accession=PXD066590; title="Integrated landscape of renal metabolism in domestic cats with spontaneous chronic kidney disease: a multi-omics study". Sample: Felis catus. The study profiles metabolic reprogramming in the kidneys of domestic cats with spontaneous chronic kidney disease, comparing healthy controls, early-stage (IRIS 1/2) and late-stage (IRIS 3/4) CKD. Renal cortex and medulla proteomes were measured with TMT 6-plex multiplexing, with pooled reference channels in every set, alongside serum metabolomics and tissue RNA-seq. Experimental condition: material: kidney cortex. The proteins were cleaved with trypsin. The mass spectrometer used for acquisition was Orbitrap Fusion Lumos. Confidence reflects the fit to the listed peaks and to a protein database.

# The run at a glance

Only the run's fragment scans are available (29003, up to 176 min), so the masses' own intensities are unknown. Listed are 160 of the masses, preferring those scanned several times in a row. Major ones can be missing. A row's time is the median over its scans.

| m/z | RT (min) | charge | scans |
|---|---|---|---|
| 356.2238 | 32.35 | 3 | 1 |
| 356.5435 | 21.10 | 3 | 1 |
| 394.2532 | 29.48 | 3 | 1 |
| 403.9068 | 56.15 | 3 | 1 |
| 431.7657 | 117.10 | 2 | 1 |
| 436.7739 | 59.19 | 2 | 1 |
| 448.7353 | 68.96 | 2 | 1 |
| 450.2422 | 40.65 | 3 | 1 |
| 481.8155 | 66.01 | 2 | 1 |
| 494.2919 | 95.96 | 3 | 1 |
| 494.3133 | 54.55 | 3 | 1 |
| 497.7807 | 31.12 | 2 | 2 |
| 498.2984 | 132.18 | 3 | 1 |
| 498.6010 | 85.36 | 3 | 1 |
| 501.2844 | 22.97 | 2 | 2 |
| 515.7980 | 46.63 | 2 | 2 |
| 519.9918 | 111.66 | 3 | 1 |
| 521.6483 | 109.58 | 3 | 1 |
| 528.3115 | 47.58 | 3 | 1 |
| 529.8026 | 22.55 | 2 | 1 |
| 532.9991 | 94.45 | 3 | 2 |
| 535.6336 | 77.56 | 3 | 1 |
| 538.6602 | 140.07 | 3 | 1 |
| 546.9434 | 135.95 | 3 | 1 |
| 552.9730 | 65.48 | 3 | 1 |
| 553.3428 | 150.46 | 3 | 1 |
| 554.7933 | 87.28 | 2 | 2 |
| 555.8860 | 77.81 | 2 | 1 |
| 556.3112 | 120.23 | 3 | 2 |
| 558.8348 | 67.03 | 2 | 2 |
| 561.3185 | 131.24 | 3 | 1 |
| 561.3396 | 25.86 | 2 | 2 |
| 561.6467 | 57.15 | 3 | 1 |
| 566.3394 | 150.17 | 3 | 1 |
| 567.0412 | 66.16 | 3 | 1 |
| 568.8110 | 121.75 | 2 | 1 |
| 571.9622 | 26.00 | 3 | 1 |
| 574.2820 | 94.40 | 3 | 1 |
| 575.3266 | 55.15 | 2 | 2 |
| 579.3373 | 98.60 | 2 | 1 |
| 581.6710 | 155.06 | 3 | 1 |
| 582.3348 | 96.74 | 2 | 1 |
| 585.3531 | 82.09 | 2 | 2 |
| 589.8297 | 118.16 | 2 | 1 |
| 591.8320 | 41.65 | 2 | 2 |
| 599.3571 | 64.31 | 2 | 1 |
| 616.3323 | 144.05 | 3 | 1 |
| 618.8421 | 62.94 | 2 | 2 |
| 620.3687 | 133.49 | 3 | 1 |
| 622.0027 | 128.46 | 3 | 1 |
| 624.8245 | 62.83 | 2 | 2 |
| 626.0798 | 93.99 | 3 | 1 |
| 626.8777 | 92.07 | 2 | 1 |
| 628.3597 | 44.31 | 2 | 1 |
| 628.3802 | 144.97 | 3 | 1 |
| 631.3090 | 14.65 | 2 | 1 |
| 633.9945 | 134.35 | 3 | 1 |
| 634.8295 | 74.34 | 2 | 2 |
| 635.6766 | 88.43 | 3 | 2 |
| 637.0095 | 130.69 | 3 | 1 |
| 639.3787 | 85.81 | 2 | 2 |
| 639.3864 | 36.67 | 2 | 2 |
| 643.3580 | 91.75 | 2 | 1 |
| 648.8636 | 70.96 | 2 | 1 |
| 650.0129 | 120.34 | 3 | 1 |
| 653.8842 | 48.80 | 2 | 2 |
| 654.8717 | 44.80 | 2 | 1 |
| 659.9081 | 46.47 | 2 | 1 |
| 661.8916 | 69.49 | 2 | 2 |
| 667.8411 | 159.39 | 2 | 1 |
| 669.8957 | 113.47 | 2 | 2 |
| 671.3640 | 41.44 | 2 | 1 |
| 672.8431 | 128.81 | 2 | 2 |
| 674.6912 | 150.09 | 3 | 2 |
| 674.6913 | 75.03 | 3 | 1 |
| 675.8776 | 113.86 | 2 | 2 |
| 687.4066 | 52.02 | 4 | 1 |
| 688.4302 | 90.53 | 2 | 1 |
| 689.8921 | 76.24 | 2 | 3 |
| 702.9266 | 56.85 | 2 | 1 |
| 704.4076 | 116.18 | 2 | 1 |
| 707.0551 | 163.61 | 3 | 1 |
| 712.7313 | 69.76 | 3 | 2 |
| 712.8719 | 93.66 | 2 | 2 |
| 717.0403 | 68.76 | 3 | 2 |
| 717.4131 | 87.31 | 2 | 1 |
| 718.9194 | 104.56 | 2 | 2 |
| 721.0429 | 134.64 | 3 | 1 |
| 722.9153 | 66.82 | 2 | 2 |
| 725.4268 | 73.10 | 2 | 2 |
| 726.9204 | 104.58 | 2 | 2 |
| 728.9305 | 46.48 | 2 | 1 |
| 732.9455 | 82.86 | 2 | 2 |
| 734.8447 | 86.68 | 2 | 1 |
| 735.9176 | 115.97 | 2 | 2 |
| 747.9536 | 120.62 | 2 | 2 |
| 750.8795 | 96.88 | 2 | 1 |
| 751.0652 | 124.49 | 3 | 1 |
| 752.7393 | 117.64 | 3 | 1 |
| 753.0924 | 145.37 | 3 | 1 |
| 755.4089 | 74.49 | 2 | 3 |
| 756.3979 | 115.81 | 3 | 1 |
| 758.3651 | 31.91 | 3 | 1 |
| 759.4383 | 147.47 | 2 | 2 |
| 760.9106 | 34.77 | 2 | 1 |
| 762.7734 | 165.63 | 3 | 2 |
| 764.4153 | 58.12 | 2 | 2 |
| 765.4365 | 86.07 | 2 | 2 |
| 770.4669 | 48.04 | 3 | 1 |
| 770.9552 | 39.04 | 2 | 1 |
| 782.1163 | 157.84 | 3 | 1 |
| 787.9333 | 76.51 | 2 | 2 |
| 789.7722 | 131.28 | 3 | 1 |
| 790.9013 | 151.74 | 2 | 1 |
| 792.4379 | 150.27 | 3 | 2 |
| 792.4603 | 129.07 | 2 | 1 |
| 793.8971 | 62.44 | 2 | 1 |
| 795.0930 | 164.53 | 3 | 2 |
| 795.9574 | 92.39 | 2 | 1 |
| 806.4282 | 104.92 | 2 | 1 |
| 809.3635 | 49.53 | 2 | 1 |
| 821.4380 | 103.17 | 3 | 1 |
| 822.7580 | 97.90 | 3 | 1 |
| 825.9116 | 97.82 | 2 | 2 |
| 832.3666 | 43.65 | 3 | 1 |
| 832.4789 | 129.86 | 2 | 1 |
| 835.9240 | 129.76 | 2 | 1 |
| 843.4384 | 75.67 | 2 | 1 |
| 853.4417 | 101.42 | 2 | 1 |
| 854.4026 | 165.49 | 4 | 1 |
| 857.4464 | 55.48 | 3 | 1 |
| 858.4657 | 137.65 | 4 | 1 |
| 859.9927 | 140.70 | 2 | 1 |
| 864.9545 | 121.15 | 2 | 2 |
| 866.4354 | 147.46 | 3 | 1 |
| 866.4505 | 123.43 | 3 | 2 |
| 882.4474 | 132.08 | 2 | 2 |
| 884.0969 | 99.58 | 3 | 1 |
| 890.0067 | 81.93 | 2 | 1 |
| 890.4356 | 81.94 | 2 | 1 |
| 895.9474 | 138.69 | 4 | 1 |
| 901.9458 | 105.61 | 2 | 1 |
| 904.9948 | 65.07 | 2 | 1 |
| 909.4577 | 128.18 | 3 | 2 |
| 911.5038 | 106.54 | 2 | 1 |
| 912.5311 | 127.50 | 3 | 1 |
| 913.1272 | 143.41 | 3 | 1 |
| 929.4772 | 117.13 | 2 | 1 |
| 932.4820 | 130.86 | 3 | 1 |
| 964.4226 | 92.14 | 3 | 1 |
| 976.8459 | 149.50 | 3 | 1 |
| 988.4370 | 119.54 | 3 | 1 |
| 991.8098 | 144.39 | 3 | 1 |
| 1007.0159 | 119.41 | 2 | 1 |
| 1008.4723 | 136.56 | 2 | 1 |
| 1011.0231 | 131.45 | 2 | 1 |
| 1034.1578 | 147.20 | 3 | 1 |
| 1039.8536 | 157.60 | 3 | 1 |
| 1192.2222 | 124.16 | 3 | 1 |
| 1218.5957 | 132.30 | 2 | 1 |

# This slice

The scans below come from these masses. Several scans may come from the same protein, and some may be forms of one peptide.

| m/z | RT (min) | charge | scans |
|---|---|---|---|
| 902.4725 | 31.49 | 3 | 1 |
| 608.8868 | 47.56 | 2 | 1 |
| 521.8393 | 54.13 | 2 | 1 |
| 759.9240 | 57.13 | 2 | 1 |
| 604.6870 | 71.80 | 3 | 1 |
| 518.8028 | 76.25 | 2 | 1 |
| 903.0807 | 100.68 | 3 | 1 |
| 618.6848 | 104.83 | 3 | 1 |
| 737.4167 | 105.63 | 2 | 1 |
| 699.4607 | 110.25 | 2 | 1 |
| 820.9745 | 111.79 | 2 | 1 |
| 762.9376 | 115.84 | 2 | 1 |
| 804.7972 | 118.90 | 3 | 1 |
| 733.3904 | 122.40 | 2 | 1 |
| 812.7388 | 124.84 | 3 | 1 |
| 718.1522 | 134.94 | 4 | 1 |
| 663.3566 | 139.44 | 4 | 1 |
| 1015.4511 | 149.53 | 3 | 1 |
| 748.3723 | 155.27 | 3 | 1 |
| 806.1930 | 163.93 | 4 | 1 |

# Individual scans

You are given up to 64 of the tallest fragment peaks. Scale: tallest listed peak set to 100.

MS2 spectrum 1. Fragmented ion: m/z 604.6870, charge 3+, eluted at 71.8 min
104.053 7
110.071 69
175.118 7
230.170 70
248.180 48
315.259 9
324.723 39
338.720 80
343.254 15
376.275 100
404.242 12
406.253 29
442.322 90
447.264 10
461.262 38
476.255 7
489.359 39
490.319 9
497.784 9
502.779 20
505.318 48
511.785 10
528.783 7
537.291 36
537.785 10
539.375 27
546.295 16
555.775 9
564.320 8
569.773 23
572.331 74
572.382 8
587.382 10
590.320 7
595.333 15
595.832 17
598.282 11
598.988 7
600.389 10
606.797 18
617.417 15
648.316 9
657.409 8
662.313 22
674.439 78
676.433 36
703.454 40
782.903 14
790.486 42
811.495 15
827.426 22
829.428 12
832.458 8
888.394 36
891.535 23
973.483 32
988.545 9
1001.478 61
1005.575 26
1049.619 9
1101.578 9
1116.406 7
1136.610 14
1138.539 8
Interpreted peaks:
376.28 → y1 +K[TMT6plex]
505.32 → y2 +E
703.45 → y4 +VV
790.49 → y5 +S
891.54 → y6 +T
1005.58 → y7 +N
1136.61 → y8 +M
343.25 → b1 +[TMT6plex]-L
442.32 → b2 +V
539.38 → b3 +P
676.43 → b4 +H
338.72 → b4 2+
404.24 → b5 2+ +M
461.26 → b6 2+ +N
511.79 → b7 2+ +T
988.55 → y7-NH3
502.78 → b7-H2O 2+
546.30 → b8-H2O 2+
595.83 → b9-H2O 2+
315.26 → a1
104.05 → immonium M
110.07 → immonium H
230.17 → whole tag
Top hit: [TMT6plex]-LVPHMNTSVVEK[TMT6plex]
Chance of being right: 99%
Source protein: Peptidase M20 dimerisation domain-containing protein (CNDP1, A0ABI7X553)

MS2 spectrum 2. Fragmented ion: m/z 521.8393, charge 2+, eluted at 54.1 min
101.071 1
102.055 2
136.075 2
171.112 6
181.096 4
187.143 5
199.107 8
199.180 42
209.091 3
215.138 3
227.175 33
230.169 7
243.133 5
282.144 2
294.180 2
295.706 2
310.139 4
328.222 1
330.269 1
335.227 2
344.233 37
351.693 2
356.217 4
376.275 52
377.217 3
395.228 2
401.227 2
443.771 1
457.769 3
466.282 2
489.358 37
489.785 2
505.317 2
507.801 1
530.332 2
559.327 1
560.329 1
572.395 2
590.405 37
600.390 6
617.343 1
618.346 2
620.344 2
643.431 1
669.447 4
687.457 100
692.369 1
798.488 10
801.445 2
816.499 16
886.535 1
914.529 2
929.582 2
Interpreted peaks:
376.28 → y1 +K[TMT6plex]
489.36 → y2 +L
590.41 → y3 +T
687.46 → y4 +P
344.23 → y4 2+
816.50 → y5 +E
929.58 → y6 +L
227.18 → b2 +IL
356.22 → b3 +E
572.40 → y3-H2O
669.45 → y4-H2O
335.23 → y4-H2O 2+
798.49 → y5-H2O
199.18 → a2
328.22 → a3
171.11 → internal PT-CO
181.10 → internal PT-H2O
187.14 → internal TL-CO
199.11 → internal PT
215.14 → internal TL
243.13 → internal LE
102.06 → immonium E
230.17 → whole tag
Top hit: ILEPTLK[TMT6plex]
Chance of being right: 99%
Source protein: Vitamin D-binding protein (GC, A0ABI7XRM3)

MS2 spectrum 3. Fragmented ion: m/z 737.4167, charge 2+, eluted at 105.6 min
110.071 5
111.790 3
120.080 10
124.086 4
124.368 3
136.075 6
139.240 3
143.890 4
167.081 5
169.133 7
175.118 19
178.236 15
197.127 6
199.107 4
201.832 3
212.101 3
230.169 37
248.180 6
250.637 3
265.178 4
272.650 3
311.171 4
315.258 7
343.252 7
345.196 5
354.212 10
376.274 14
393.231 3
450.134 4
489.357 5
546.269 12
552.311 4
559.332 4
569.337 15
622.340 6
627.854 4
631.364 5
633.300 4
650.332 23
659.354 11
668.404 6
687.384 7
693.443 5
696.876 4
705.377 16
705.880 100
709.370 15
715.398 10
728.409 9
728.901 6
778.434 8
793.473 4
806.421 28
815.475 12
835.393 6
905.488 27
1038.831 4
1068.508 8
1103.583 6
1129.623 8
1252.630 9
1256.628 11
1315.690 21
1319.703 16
Interpreted peaks:
175.12 → y1 +R
569.34 → y5
668.40 → y6 +V
815.48 → y7 +F
1129.62 → y10 +NSL
345.20 → b1 +[TMT6plex]-D
546.27 → b3 +NS
659.35 → b4 +L
806.42 → b5 +F
905.49 → b6 +V
1103.58 → b8 +PT
354.21 → y3-NH3
552.31 → y5-NH3
728.41 → precursor-H2O 2+
728.90 → precursor-NH3 2+
120.08 → immonium F
230.17 → whole tag
Top hit: [TMT6plex]-DNSLFVPTPVR
Chance of being right: 99%
Source protein: Phytanoyl-CoA dioxygenase domain-containing protein 1 (PHYHD1, A0ABI8AJ49)

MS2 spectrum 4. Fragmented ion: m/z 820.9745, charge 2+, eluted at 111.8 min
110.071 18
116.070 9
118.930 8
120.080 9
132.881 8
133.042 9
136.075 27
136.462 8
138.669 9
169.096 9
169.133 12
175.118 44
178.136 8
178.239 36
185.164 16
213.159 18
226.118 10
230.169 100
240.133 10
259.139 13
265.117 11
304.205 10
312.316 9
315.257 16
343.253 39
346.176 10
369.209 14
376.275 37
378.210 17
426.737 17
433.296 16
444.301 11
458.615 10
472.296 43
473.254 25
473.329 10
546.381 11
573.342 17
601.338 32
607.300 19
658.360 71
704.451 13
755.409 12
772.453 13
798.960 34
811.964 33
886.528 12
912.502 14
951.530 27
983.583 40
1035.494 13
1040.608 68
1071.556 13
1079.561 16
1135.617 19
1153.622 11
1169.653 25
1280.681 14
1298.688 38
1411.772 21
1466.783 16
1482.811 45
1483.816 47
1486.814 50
Interpreted peaks:
175.12 → y1 +R
886.53 → y8
983.58 → y9 +P
1040.61 → y10 +G
1169.65 → y11 +E
1298.69 → y12 +E
343.25 → b1 +[TMT6plex]-L
472.30 → b2 +E
601.34 → b3 +E
658.36 → b4 +G
755.41 → b5 +P
951.53 → b7 +PV
1153.62 → b9 +TT
259.14 → y2-NH3
772.45 → y7-NH3
1280.68 → y12-H2O
1135.62 → b9-H2O
315.26 → a1
444.30 → a2
573.34 → a3
811.96 → precursor-H2O 2+
185.16 → internal VL-CO
213.16 → internal VL
230.17 → whole tag
Top hit: [TMT6plex]-LEEGPPVTTVLTR
Chance of being right: 99%
Source protein: Pyruvate dehydrogenase E1 component subunit alpha (PDHA1, A0ABI7VXP2)

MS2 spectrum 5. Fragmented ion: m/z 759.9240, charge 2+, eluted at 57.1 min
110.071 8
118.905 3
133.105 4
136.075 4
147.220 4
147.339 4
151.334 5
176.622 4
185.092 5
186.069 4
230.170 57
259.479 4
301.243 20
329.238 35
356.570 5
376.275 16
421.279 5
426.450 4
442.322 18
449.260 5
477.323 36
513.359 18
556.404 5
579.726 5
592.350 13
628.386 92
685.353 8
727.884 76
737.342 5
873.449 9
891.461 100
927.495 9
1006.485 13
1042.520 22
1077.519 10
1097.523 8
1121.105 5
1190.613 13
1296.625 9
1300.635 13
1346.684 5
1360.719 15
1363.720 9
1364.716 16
Interpreted peaks:
376.28 → y1 +K[TMT6plex]
477.32 → y2 +T
592.35 → y3 +D
891.46 → y6 +PSD
1006.49 → y7 +D
1077.52 → y8 +A
1190.61 → y9 +L
329.24 → b1 +[TMT6plex]-V
442.32 → b2 +L
513.36 → b3 +A
628.39 → b4 +D
927.50 → b7 +PSD
1042.52 → b8 +D
873.45 → y6-H2O
301.24 → a1
185.09 → internal PS
230.17 → whole tag
Top hit: [TMT6plex]-VLADPSDDTK[TMT6plex]
Chance of being right: 99%
Source protein: Plectin (PYGM, A0ABI7VWS5)

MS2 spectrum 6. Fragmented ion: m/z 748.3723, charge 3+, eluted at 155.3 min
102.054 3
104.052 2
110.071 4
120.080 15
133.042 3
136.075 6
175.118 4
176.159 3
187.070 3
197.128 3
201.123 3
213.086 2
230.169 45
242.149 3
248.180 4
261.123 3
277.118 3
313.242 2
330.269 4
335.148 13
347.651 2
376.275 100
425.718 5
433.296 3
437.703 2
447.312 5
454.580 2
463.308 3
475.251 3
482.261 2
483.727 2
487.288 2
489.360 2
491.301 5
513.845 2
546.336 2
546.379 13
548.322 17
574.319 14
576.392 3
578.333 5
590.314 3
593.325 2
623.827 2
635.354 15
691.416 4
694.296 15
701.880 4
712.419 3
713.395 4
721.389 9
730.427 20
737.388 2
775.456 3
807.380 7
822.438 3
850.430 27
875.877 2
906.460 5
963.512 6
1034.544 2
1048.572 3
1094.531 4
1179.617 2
Interpreted peaks:
175.12 → y1 +R
335.15 → y2 +C[Carbamidomethyl]
694.30 → y5 +PFD
347.65 → y5 2+
807.38 → y6 +L
1094.53 → y9 +STV
475.25 → b3 +[TMT6plex]-GGM
574.32 → b4 +V
721.39 → b5 +F
850.43 → b6 +E
963.51 → b7 +L
1034.54 → b8 +A
822.44 → a6
102.05 → immonium E
104.05 → immonium M
120.08 → immonium F
133.04 → immonium C(cam)
230.17 → whole tag
Top hit: [TMT6plex]-GGMVFELADSTVLPFDC[Carbamidomethyl]R
Chance of being right: 99%
Source protein: Folate hydrolase 1 (FOLH1, A0ABI7Y0K5)

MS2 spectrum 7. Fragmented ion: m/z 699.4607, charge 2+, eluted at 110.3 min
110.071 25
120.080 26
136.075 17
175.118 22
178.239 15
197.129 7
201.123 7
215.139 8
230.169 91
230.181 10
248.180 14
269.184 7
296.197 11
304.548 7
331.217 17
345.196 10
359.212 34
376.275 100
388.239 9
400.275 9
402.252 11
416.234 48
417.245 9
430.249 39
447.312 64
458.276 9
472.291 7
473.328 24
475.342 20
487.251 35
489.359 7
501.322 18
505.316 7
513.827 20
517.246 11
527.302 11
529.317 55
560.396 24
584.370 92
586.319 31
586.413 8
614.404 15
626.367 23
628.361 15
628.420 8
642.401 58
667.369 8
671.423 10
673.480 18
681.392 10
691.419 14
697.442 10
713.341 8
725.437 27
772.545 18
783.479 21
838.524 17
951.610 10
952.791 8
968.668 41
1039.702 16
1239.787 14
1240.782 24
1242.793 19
Interpreted peaks:
376.28 → y1 +K[TMT6plex]
447.31 → y2 +A
560.40 → y3 +L
673.48 → y4 +I
772.55 → y5 +V
968.67 → y7 +PV
1039.70 → y8 +A
359.21 → b1 +[TMT6plex]-E
430.25 → b2 +A
527.30 → b3 +P
626.37 → b4 +V
725.44 → b5 +V
838.52 → b6 +I
951.61 → b7 +L
331.22 → a1
402.25 → a2
697.44 → a5
296.20 → internal PVV
230.17 → whole tag
Top hit: [TMT6plex]-EAPVVILAK[TMT6plex]
Chance of being right: 99%
Source protein: leucine--tRNA ligase (LARS2, A0ABI8AK45)

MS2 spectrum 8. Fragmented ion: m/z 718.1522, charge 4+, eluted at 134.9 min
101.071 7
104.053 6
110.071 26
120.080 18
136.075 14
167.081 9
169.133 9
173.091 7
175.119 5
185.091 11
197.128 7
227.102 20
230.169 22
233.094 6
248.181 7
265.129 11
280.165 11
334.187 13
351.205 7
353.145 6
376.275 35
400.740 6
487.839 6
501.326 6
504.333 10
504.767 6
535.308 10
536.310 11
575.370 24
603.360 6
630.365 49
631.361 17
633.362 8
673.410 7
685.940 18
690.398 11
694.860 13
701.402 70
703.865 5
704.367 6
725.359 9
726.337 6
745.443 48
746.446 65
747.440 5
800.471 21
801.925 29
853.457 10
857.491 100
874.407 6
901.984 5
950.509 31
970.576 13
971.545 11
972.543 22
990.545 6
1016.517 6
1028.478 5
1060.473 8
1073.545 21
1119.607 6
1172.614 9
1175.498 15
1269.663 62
Interpreted peaks:
376.28 → y1 +K[TMT6plex]
504.33 → y2 +Q
575.37 → y3 +A
690.40 → y4 +D
853.46 → y5 +Y
1016.52 → y6 +Y
1073.55 → y7 +G
1172.61 → y8 +V
1269.66 → y9 +P
703.87 → y10 2+ +H
801.93 → y12 2+ +PV
901.98 → y14 2+ +SI
950.51 → y15 2+ +P
501.33 → b3 +[TMT6plex]-GIT
630.37 → b4 +E
701.40 → b5 +A
800.47 → b6 +V
857.49 → b7 +G
970.58 → b8 +L
694.86 → y10-H2O 2+
673.41 → a5
167.08 → internal PS-H2O
169.13 → internal PV-CO
185.09 → internal PS
197.13 → internal PV
334.19 → internal PVH
101.07 → immonium Q
110.07 → immonium H
136.08 → immonium Y
230.17 → whole tag
704.37 → y10 2+ isotope
Top hit: [TMT6plex]-GITEAVGLPSIPVHPVGYYDAQK[TMT6plex]
Chance of being right: 99%
Source protein: Folate hydrolase 1 (FOLH1, A0ABI7Y0K5)

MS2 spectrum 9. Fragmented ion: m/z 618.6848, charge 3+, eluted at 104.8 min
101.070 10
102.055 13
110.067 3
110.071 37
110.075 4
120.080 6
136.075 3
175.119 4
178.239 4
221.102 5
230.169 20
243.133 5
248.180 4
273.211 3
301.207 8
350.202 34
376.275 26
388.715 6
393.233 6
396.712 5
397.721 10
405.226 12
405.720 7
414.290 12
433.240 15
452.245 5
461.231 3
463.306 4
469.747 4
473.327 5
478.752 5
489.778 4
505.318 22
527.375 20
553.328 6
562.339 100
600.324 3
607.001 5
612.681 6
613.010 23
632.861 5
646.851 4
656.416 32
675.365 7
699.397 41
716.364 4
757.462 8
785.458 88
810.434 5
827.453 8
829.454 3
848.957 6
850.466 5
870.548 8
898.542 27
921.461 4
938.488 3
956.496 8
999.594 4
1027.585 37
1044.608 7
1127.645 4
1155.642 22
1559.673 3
Interpreted peaks:
376.28 → y1 +K[TMT6plex]
505.32 → y2 +E
562.34 → y3 +G
699.40 → y4 +H
350.20 → y4 2+
827.45 → y5 +Q
956.50 → y6 +E
478.75 → y6 2+
301.21 → b1 +[TMT6plex]-A
414.29 → b2 +L
527.38 → b3 +L
656.42 → b4 +E
785.46 → b5 +E
898.54 → b6 +I
1027.59 → b7 +E
1155.64 → b8 +Q
646.85 → b9 2+ +H
675.37 → b10 2+ +G
810.43 → y5-NH3
405.23 → y5-H2O 2+
405.72 → y5-NH3 2+
938.49 → y6-H2O
469.75 → y6-H2O 2+
273.21 → a1
757.46 → a5
870.55 → a6
999.59 → a7
1127.65 → a8
612.68 → precursor-H2O 3+
613.01 → precursor-NH3 3+
243.13 → internal LE
101.07 → immonium Q
102.06 → immonium E
110.07 → immonium H
230.17 → whole tag
Top hit: [TMT6plex]-ALLEEIEQHGEK[TMT6plex]
Chance of being right: 99%
Source protein: Plectin (PYGM, A0ABI7VWS5)

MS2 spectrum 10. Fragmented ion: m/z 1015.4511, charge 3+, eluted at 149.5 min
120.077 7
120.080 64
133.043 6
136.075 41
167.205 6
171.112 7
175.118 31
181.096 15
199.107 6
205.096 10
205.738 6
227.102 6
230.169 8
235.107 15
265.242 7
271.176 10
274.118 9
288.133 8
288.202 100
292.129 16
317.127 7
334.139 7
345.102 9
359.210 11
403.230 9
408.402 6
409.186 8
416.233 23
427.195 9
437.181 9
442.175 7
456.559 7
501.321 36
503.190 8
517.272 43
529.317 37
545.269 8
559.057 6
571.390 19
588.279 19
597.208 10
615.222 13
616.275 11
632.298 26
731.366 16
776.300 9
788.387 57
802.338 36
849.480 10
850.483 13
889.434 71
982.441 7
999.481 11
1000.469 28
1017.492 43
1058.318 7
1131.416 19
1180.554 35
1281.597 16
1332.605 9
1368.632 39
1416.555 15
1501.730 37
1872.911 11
Interpreted peaks:
175.12 → y1 +R
288.20 → y2 +L
403.23 → y3 +D
517.27 → y4 +N
632.30 → y5 +D
731.37 → y6 +V
788.39 → y7 +G
889.43 → y8 +T
1017.49 → y9 +Q
1180.55 → y10 +Y
1281.60 → y11 +T
1368.63 → y12 +S
205.10 → b2 +FG
292.13 → b3 +S
615.22 → b5 +YC[Carbamidomethyl]
1131.42 → b10
1416.56 → b13 +VAD
271.18 → y2-NH3
999.48 → y9-H2O
1000.47 → y9-NH3
274.12 → b3-H2O
437.18 → b4-H2O
597.21 → b5-H2O
171.11 → internal VA
181.10 → internal PT-H2O
199.11 → internal PT
317.13 → internal C[Carbamidomethyl]GV
334.14 → internal ADF
345.10 → internal DND
616.28 → internal PTTC[Carbamidomethyl]GV
120.08 → immonium F
133.04 → immonium C(cam)
136.08 → immonium Y
Top hit: FGSYC[Carbamidomethyl]PTTC[Carbamidomethyl]GVADFLSTYQTGVDNDLR
Chance of being right: 99%
Source protein: Fibrinogen C-terminal domain-containing protein (FGG, A0ABI7YZQ5)

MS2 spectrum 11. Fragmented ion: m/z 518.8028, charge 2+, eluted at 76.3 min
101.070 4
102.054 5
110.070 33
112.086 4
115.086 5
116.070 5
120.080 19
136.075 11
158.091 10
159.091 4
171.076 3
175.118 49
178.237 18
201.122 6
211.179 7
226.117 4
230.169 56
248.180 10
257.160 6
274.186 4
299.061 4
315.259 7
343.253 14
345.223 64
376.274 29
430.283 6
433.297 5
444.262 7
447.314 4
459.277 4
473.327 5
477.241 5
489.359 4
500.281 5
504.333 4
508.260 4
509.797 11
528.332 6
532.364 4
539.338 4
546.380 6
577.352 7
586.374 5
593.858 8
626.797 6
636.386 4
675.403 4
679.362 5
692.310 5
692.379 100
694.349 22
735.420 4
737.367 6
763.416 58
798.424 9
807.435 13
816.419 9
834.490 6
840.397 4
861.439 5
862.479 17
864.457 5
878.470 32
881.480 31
Interpreted peaks:
175.12 → y1 +R
274.19 → y2 +V
345.22 → y3 +A
694.35 → y6 +SFD
343.25 → b1 +[TMT6plex]-L
430.28 → b2 +S
577.35 → b3 +F
692.38 → b4 +D
763.42 → b5 +A
862.48 → b6 +V
158.09 → y1-NH3
257.16 → y2-NH3
315.26 → a1
735.42 → a5
834.49 → a6
509.80 → precursor-H2O 2+
112.09 → immonium R-NH3
120.08 → immonium F
230.17 → whole tag
Top hit: [TMT6plex]-LSFDAVR
Chance of being right: 95%
Source protein: SAM domain-containing protein (STIM1, A0ABI7ZNF4)

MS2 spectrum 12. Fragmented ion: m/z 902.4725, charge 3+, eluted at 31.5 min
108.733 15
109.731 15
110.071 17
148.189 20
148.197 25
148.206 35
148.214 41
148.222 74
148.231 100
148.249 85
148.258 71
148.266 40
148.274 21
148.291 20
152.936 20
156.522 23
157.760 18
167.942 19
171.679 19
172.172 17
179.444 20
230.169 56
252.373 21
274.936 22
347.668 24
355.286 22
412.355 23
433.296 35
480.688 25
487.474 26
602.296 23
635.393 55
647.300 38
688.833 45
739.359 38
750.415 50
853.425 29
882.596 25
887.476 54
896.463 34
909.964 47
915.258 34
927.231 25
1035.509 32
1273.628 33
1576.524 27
Interpreted peaks:
433.30 → y2 +GK[TMT6plex]
635.39 → y4 +TT
750.42 → y5 +D
887.48 → y6 +H
647.30 → b3 +[TMT6plex]-C[Carbamidomethyl]QE
688.83 → b7 2+
739.36 → b8 2+ +T
1035.51 → b13 2+
896.46 → precursor-NH3 3+
110.07 → immonium H
230.17 → whole tag
Top hit: [TMT6plex]-C[Carbamidomethyl]QEPC[Carbamidomethyl]K[TMT6plex]DTVQIHDTTGK[TMT6plex] as its M+1 isotope
Chance of being right: 90%
Source protein: Fibrinogen C-terminal domain-containing protein (FGG, A0ABI7YZQ5)

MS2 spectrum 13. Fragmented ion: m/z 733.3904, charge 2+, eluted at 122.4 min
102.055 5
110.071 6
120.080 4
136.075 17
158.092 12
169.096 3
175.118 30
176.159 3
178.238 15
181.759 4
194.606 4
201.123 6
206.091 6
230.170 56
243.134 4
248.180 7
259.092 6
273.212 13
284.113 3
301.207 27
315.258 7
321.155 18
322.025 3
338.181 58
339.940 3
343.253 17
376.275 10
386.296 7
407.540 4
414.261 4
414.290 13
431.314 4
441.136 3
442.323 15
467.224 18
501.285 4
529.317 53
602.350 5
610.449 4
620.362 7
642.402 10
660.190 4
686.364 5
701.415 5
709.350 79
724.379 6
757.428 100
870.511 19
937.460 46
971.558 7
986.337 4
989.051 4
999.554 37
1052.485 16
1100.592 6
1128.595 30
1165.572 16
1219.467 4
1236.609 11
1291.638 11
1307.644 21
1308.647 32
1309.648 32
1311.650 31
Interpreted peaks:
175.12 → y1 +R
338.18 → y2 +Y
467.22 → y3 +E
709.35 → y5 +LE
937.46 → y7 +LD
1052.49 → y8 +D
1165.57 → y9 +I
301.21 → b1 +[TMT6plex]-A
414.29 → b2 +I
529.32 → b3 +D
642.40 → b4 +L
757.43 → b5 +D
870.51 → b6 +L
999.55 → b7 +E
1128.60 → b8 +E
158.09 → y1-NH3
321.16 → y2-NH3
273.21 → a1
386.30 → a2
971.56 → a7
724.38 → precursor-H2O 2+
243.13 → internal LE
259.09 → internal EE
102.06 → immonium E
136.08 → immonium Y
230.17 → whole tag
Top hit: [TMT6plex]-AIDLDLEEYR
Chance of being right: 99%
Source protein: Peptidase M20 dimerisation domain-containing protein (CNDP1, A0ABI7X553)

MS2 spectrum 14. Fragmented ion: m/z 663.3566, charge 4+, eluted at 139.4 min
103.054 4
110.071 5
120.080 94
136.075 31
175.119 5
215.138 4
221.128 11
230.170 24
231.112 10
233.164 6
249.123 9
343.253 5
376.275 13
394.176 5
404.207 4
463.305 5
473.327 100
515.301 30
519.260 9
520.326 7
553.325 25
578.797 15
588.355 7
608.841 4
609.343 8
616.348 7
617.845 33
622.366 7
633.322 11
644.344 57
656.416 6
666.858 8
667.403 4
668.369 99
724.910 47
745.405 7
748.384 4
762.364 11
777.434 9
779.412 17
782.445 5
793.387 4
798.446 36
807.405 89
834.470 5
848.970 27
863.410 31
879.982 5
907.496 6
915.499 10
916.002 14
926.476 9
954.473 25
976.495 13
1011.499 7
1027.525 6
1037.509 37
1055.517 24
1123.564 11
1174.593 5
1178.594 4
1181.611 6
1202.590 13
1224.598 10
Interpreted peaks:
376.28 → y1 +K[TMT6plex]
473.33 → y2 +P
588.36 → y3 +D
553.33 → y5 2+ +C[Carbamidomethyl]K[TMT6plex]
617.85 → y6 2+ +E
668.37 → y7 2+ +T
724.91 → y8 2+ +I
798.45 → y9 2+ +F
848.97 → y10 2+ +T
343.25 → b1 +[TMT6plex]-I
515.30 → b3 +GD
644.34 → b4 +E
807.41 → b5 +Y
954.47 → b6 +F
1055.52 → b7 +T
1202.59 → b8 +F
608.84 → y6-H2O 2+
1037.51 → b7-H2O
616.35 → a4
779.41 → a5
926.48 → a6
1027.53 → a7
1174.59 → a8
215.14 → internal IT
221.13 → internal FT-CO
231.11 → internal FT-H2O
249.12 → internal FT
633.32 → internal C[Carbamidomethyl]K[TMT6plex]D
748.38 → internal TEC[Carbamidomethyl]K[TMT6plex]
762.36 → internal EC[Carbamidomethyl]K[TMT6plex]D
120.08 → immonium F
136.08 → immonium Y
230.17 → whole tag
Top hit: [TMT6plex]-IGDEYFTFITEC[Carbamidomethyl]K[TMT6plex]DPK[TMT6plex]
Chance of being right: 99%
Source protein: T-complex protein 1 subunit gamma (CCT3, A0ABI7XF76)

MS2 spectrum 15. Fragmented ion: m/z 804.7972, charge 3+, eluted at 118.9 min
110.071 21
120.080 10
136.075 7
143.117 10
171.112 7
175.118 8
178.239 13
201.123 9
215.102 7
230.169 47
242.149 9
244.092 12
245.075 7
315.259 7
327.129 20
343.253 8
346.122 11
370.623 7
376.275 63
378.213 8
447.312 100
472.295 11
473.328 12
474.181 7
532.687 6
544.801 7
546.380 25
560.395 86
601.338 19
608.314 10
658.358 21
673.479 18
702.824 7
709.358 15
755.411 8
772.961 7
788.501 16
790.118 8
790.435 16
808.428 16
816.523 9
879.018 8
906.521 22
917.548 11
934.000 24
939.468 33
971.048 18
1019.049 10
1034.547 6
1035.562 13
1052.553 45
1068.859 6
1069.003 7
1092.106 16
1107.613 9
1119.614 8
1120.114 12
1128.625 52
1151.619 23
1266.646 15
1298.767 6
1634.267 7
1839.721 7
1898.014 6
Relative to scan 4, the neutral mass is about 771.44 Da heavier. Shared peaks include scan 4's b1, b2, b3, b4 and b5.
Interpreted peaks:
376.28 → y1 +K[TMT6plex]
546.38 → y3 +GL
906.52 → y15 2+
971.05 → y16 2+ +E
1035.56 → y17 2+ +E
343.25 → b1 +[TMT6plex]-L
472.30 → b2 +E
601.34 → b3 +E
658.36 → b4 +G
755.41 → b5 +P
934.00 → b15 2+
1019.05 → b17 2+ +GL
315.26 → a1
230.17 → whole tag
Top hit: [TMT6plex]-LEEGPPVTTVLTREDGLK[TMT6plex]
Chance of being right: 90%
Source protein: Pyruvate dehydrogenase E1 component subunit alpha (PDHA1, A0ABI7VXP2)

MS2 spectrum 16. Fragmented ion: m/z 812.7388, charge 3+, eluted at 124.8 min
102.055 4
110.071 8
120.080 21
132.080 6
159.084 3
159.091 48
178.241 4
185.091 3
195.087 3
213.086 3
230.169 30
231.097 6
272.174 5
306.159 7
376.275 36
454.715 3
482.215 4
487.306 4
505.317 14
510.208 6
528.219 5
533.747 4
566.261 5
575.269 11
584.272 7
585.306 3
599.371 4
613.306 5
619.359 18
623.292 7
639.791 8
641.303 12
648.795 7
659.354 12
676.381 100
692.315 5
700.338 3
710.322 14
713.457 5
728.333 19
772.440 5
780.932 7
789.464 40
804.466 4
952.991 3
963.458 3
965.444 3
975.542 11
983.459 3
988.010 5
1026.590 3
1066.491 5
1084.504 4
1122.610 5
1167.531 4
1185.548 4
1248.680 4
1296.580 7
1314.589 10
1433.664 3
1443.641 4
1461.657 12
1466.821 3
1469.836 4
Interpreted peaks:
376.28 → y1 +K[TMT6plex]
505.32 → y2 +E
619.36 → y3 +N
676.38 → y4 +G
789.46 → y5 +L
975.54 → y6 +W
1122.61 → y7 +F
528.22 → b5
641.30 → b6 +L
728.33 → b7 +S
983.46 → b10 +PTG
1084.50 → b11 +T
1185.55 → b12 +T
1314.59 → b13 +E
1461.66 → b14 +F
487.31 → y2-H2O
659.35 → y4-NH3
772.44 → y5-NH3
510.21 → b5-H2O
623.29 → b6-H2O
710.32 → b7-H2O
454.72 → b9-H2O 2+
965.44 → b10-H2O
1066.49 → b11-H2O
533.75 → b11-H2O 2+
1167.53 → b12-H2O
584.27 → b12-H2O 2+
1296.58 → b13-H2O
648.80 → b13-H2O 2+
1443.64 → b14-H2O
102.06 → a1
613.31 → a6
700.34 → a7
1433.66 → a14
185.09 → internal SP
195.09 → internal GH
213.09 → internal TE-H2O
231.10 → internal TE
110.07 → immonium H
120.08 → immonium F
159.09 → immonium W
230.17 → whole tag
Top hit: EGFGHLSPTGTTEFWLGNEK[TMT6plex]
Chance of being right: 99%
Source protein: Fibrinogen C-terminal domain-containing protein (FGG, A0ABI7YZQ5)

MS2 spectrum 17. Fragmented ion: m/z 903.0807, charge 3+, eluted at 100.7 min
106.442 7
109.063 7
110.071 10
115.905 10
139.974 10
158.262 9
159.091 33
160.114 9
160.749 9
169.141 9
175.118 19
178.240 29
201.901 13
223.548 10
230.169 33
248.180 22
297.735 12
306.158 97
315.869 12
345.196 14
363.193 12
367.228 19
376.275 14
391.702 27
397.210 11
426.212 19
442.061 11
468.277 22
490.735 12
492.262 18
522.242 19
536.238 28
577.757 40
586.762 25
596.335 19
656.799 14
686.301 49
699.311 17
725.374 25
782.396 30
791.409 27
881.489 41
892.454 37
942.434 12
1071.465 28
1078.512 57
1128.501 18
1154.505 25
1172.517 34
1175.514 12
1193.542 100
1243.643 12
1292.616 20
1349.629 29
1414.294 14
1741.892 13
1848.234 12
Interpreted peaks:
175.12 → y1 +R
306.16 → y2 +M
791.41 → y7
892.45 → y8 +T
1078.51 → y10 +GE
1193.54 → y11 +N[Deamidated]
1292.62 → y12 +V
1349.63 → y13 +G
367.23 → b1 +[TMT6plex]-H
468.28 → b2 +T
596.34 → b3 +Q
725.37 → b4 +E
363.19 → b4 2+
782.40 → b5 +G
391.70 → b5 2+
942.43 → b6 +C[Carbamidomethyl]
1071.47 → b7 +E
536.24 → b7 2+
1172.52 → b8 +T
586.76 → b8 2+
1154.51 → b8-H2O
577.76 → b8-H2O 2+
699.31 → b10-H2O 2+
110.07 → immonium H
159.09 → immonium W
230.17 → whole tag
Top hit: [TMT6plex]-HTQEGC[Carbamidomethyl]ETWGVN[Deamidated]GETGTLVDMR
Chance of being right: 99%
Source protein: T-complex protein 1 subunit gamma (CCT3, A0ABI7XF76)

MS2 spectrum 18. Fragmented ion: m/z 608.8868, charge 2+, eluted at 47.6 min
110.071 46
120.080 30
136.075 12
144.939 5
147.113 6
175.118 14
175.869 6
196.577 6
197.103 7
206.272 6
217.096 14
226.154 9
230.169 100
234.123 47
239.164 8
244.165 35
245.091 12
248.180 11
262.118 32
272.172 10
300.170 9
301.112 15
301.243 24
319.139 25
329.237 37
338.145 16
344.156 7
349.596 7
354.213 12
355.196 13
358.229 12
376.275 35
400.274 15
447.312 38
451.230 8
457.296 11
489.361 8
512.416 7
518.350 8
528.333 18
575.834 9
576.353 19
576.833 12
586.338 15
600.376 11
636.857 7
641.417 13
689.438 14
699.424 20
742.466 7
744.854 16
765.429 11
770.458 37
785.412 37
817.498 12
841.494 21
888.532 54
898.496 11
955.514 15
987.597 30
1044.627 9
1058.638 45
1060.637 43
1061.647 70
Interpreted peaks:
376.28 → y1 +K[TMT6plex]
447.31 → y2 +A
576.35 → y3 +E
689.44 → y4 +L
817.50 → y5 +Q
888.53 → y6 +A
329.24 → b1 +[TMT6plex]-V
400.27 → b2 +A
528.33 → b3 +Q
641.42 → b4 +L
770.46 → b5 +E
841.49 → b6 +A
301.24 → a1
742.47 → a5
600.38 → precursor-NH3 2+
230.17 → whole tag
Top hit: [TMT6plex]-VAQLEAK[TMT6plex]
Chance of being right: 99%
Source protein: Fibrinogen C-terminal domain-containing protein (FGG, A0ABI7YZQ5)

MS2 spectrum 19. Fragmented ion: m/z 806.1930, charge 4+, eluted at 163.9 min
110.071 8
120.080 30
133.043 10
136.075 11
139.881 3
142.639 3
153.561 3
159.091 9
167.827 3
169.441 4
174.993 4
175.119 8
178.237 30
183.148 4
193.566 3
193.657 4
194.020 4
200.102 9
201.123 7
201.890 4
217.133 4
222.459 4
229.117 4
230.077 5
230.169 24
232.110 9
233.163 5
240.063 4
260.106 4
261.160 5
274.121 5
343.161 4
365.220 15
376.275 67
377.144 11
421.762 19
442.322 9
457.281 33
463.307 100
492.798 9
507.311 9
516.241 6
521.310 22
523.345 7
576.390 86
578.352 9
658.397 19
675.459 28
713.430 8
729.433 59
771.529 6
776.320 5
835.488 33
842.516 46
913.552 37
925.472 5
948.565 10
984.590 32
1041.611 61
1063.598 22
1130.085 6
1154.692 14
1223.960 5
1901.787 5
Interpreted peaks:
376.28 → y1 +K[TMT6plex]
463.31 → y2 +S
576.39 → y3 +I
675.46 → y4 +V
835.49 → y5 +C[Carbamidomethyl]
948.57 → y6 +L
1063.60 → y7 +D
442.32 → b2 +[TMT6plex]-LV
658.40 → b4 +SE
729.43 → b5 +A
842.52 → b6 +I
913.55 → b7 +A
984.59 → b8 +A
1041.61 → b9 +G
1154.69 → b10 +I
200.10 → internal AAG
201.12 → internal IS
229.12 → internal DL
230.08 → internal ND
232.11 → internal C[Carbamidomethyl]V-CO
233.16 → internal IF-CO
260.11 → internal C[Carbamidomethyl]V
261.16 → internal IF
274.12 → internal LC[Carbamidomethyl]
343.16 → internal NDL
377.14 → internal FND
120.08 → immonium F
133.04 → immonium C(cam)
230.17 → whole tag
Top hit: [TMT6plex]-LVSEAIAAGIFNDLGSGSNIDLC[Carbamidomethyl]VISK[TMT6plex]
Chance of being right: 99%
Source protein: Proteasome subunit beta (PSMB7, A0ABI7Z326)

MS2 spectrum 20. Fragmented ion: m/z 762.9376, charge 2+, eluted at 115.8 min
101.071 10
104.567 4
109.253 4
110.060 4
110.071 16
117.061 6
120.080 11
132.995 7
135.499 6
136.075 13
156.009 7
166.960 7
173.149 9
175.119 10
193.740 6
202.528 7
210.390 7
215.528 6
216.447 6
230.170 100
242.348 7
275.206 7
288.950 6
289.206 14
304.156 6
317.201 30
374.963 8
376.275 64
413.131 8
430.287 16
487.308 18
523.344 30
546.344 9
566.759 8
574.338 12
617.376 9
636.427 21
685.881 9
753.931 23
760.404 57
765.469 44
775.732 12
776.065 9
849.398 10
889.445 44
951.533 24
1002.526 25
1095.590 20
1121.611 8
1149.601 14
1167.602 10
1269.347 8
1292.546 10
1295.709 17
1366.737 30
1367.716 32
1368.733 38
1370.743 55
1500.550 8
Interpreted peaks:
376.28 → y1 +K[TMT6plex]
523.34 → y2 +F
636.43 → y3 +L
765.47 → y4 +E
951.53 → y6 +AD
1095.59 → y8 +GS
317.20 → b1 +[TMT6plex]-S
430.29 → b2 +L
487.31 → b3 +G
574.34 → b4 +S
760.40 → b6 +AD
889.45 → b7 +E
1002.53 → b8 +L
1149.60 → b9 +F
289.21 → a1
546.34 → a4
753.93 → precursor-H2O 2+
120.08 → immonium F
230.17 → whole tag
Top hit: [TMT6plex]-SLGSADELFK[TMT6plex]
Chance of being right: 99%
Source protein: Early endosome antigen 1 (EEA1, A0ABI7XHW7)

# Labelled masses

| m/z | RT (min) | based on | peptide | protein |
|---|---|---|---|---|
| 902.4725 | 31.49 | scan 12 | [TMT6plex]-C[Carbamidomethyl]QEPC[Carbamidomethyl]K[TMT6plex]DTVQIHDTTGK[TMT6plex] as its M+1 isotope | FGG |
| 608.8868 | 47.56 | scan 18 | [TMT6plex]-VAQLEAK[TMT6plex] | FGG |
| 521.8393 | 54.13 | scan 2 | ILEPTLK[TMT6plex] | Vitamin D-binding protein (A0ABI7XRM3) |
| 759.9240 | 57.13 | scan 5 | [TMT6plex]-VLADPSDDTK[TMT6plex] | PYGM |
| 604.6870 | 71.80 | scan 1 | [TMT6plex]-LVPHMNTSVVEK[TMT6plex] | CNDP1 |
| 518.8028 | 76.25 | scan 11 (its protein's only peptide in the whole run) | [TMT6plex]-LSFDAVR | STIM1 (rests on one peptide) |
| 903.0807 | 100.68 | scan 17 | [TMT6plex]-HTQEGC[Carbamidomethyl]ETWGVN[Deamidated]GETGTLVDMR | CCT3 |
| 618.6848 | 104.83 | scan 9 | [TMT6plex]-ALLEEIEQHGEK[TMT6plex] | PYGM |
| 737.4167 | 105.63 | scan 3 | [TMT6plex]-DNSLFVPTPVR | PHYHD1 |
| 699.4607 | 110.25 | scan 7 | [TMT6plex]-EAPVVILAK[TMT6plex] | LARS2 |
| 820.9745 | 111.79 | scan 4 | [TMT6plex]-LEEGPPVTTVLTR | PDHA1 |
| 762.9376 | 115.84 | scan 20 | [TMT6plex]-SLGSADELFK[TMT6plex] | EEA1 |
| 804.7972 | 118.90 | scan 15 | [TMT6plex]-LEEGPPVTTVLTREDGLK[TMT6plex] | PDHA1 |
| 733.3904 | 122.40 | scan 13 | [TMT6plex]-AIDLDLEEYR | CNDP1 |
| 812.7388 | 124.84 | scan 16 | EGFGHLSPTGTTEFWLGNEK[TMT6plex] | FGG |
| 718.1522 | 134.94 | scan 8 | [TMT6plex]-GITEAVGLPSIPVHPVGYYDAQK[TMT6plex] | FOLH1 |
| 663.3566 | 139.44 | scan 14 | [TMT6plex]-IGDEYFTFITEC[Carbamidomethyl]K[TMT6plex]DPK[TMT6plex] | CCT3 |
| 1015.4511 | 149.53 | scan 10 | FGSYC[Carbamidomethyl]PTTC[Carbamidomethyl]GVADFLSTYQTGVDNDLR | FGG |
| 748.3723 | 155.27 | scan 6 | [TMT6plex]-GGMVFELADSTVLPFDC[Carbamidomethyl]R | FOLH1 |
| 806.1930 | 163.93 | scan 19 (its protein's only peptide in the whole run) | [TMT6plex]-LVSEAIAAGIFNDLGSGSNIDLC[Carbamidomethyl]VISK[TMT6plex] | PSMB7 (rests on one peptide) |

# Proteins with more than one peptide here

- Scans 1 and 13: 2 peptides of Peptidase M20 dimerisation domain-containing protein (CNDP1, A0ABI7X553). These scans cover residues 323-332 and 388-399 of its 519 residues.
- Scans 4 and 15: 2 peptides of Pyruvate dehydrogenase E1 component subunit alpha (PDHA1, A0ABI7VXP2). These scans cover residues 47-64 of its 391 residues.
- Scans 5 and 9: 2 peptides of Plectin (PYGM, A0ABI7VWS5). These scans cover residues 1294-1305 and 2883-2892 of its 4588 residues.
- Scans 6 and 8: 2 peptides of Folate hydrolase 1 (FOLH1, A0ABI7Y0K5). These scans cover residues 283-305 and 582-599 of its 751 residues.
- Scans 10, 12, 16 and 18: 4 peptides of Fibrinogen C-terminal domain-containing protein (FGG, A0ABI7YZQ5). These scans cover residues 41-67, 154-177 and 250-269 of its 448 residues.
- Scans 14 and 17: 2 peptides of T-complex protein 1 subunit gamma (CCT3, A0ABI7XF76). These scans cover residues 355-370 and 470-491 of its 545 residues.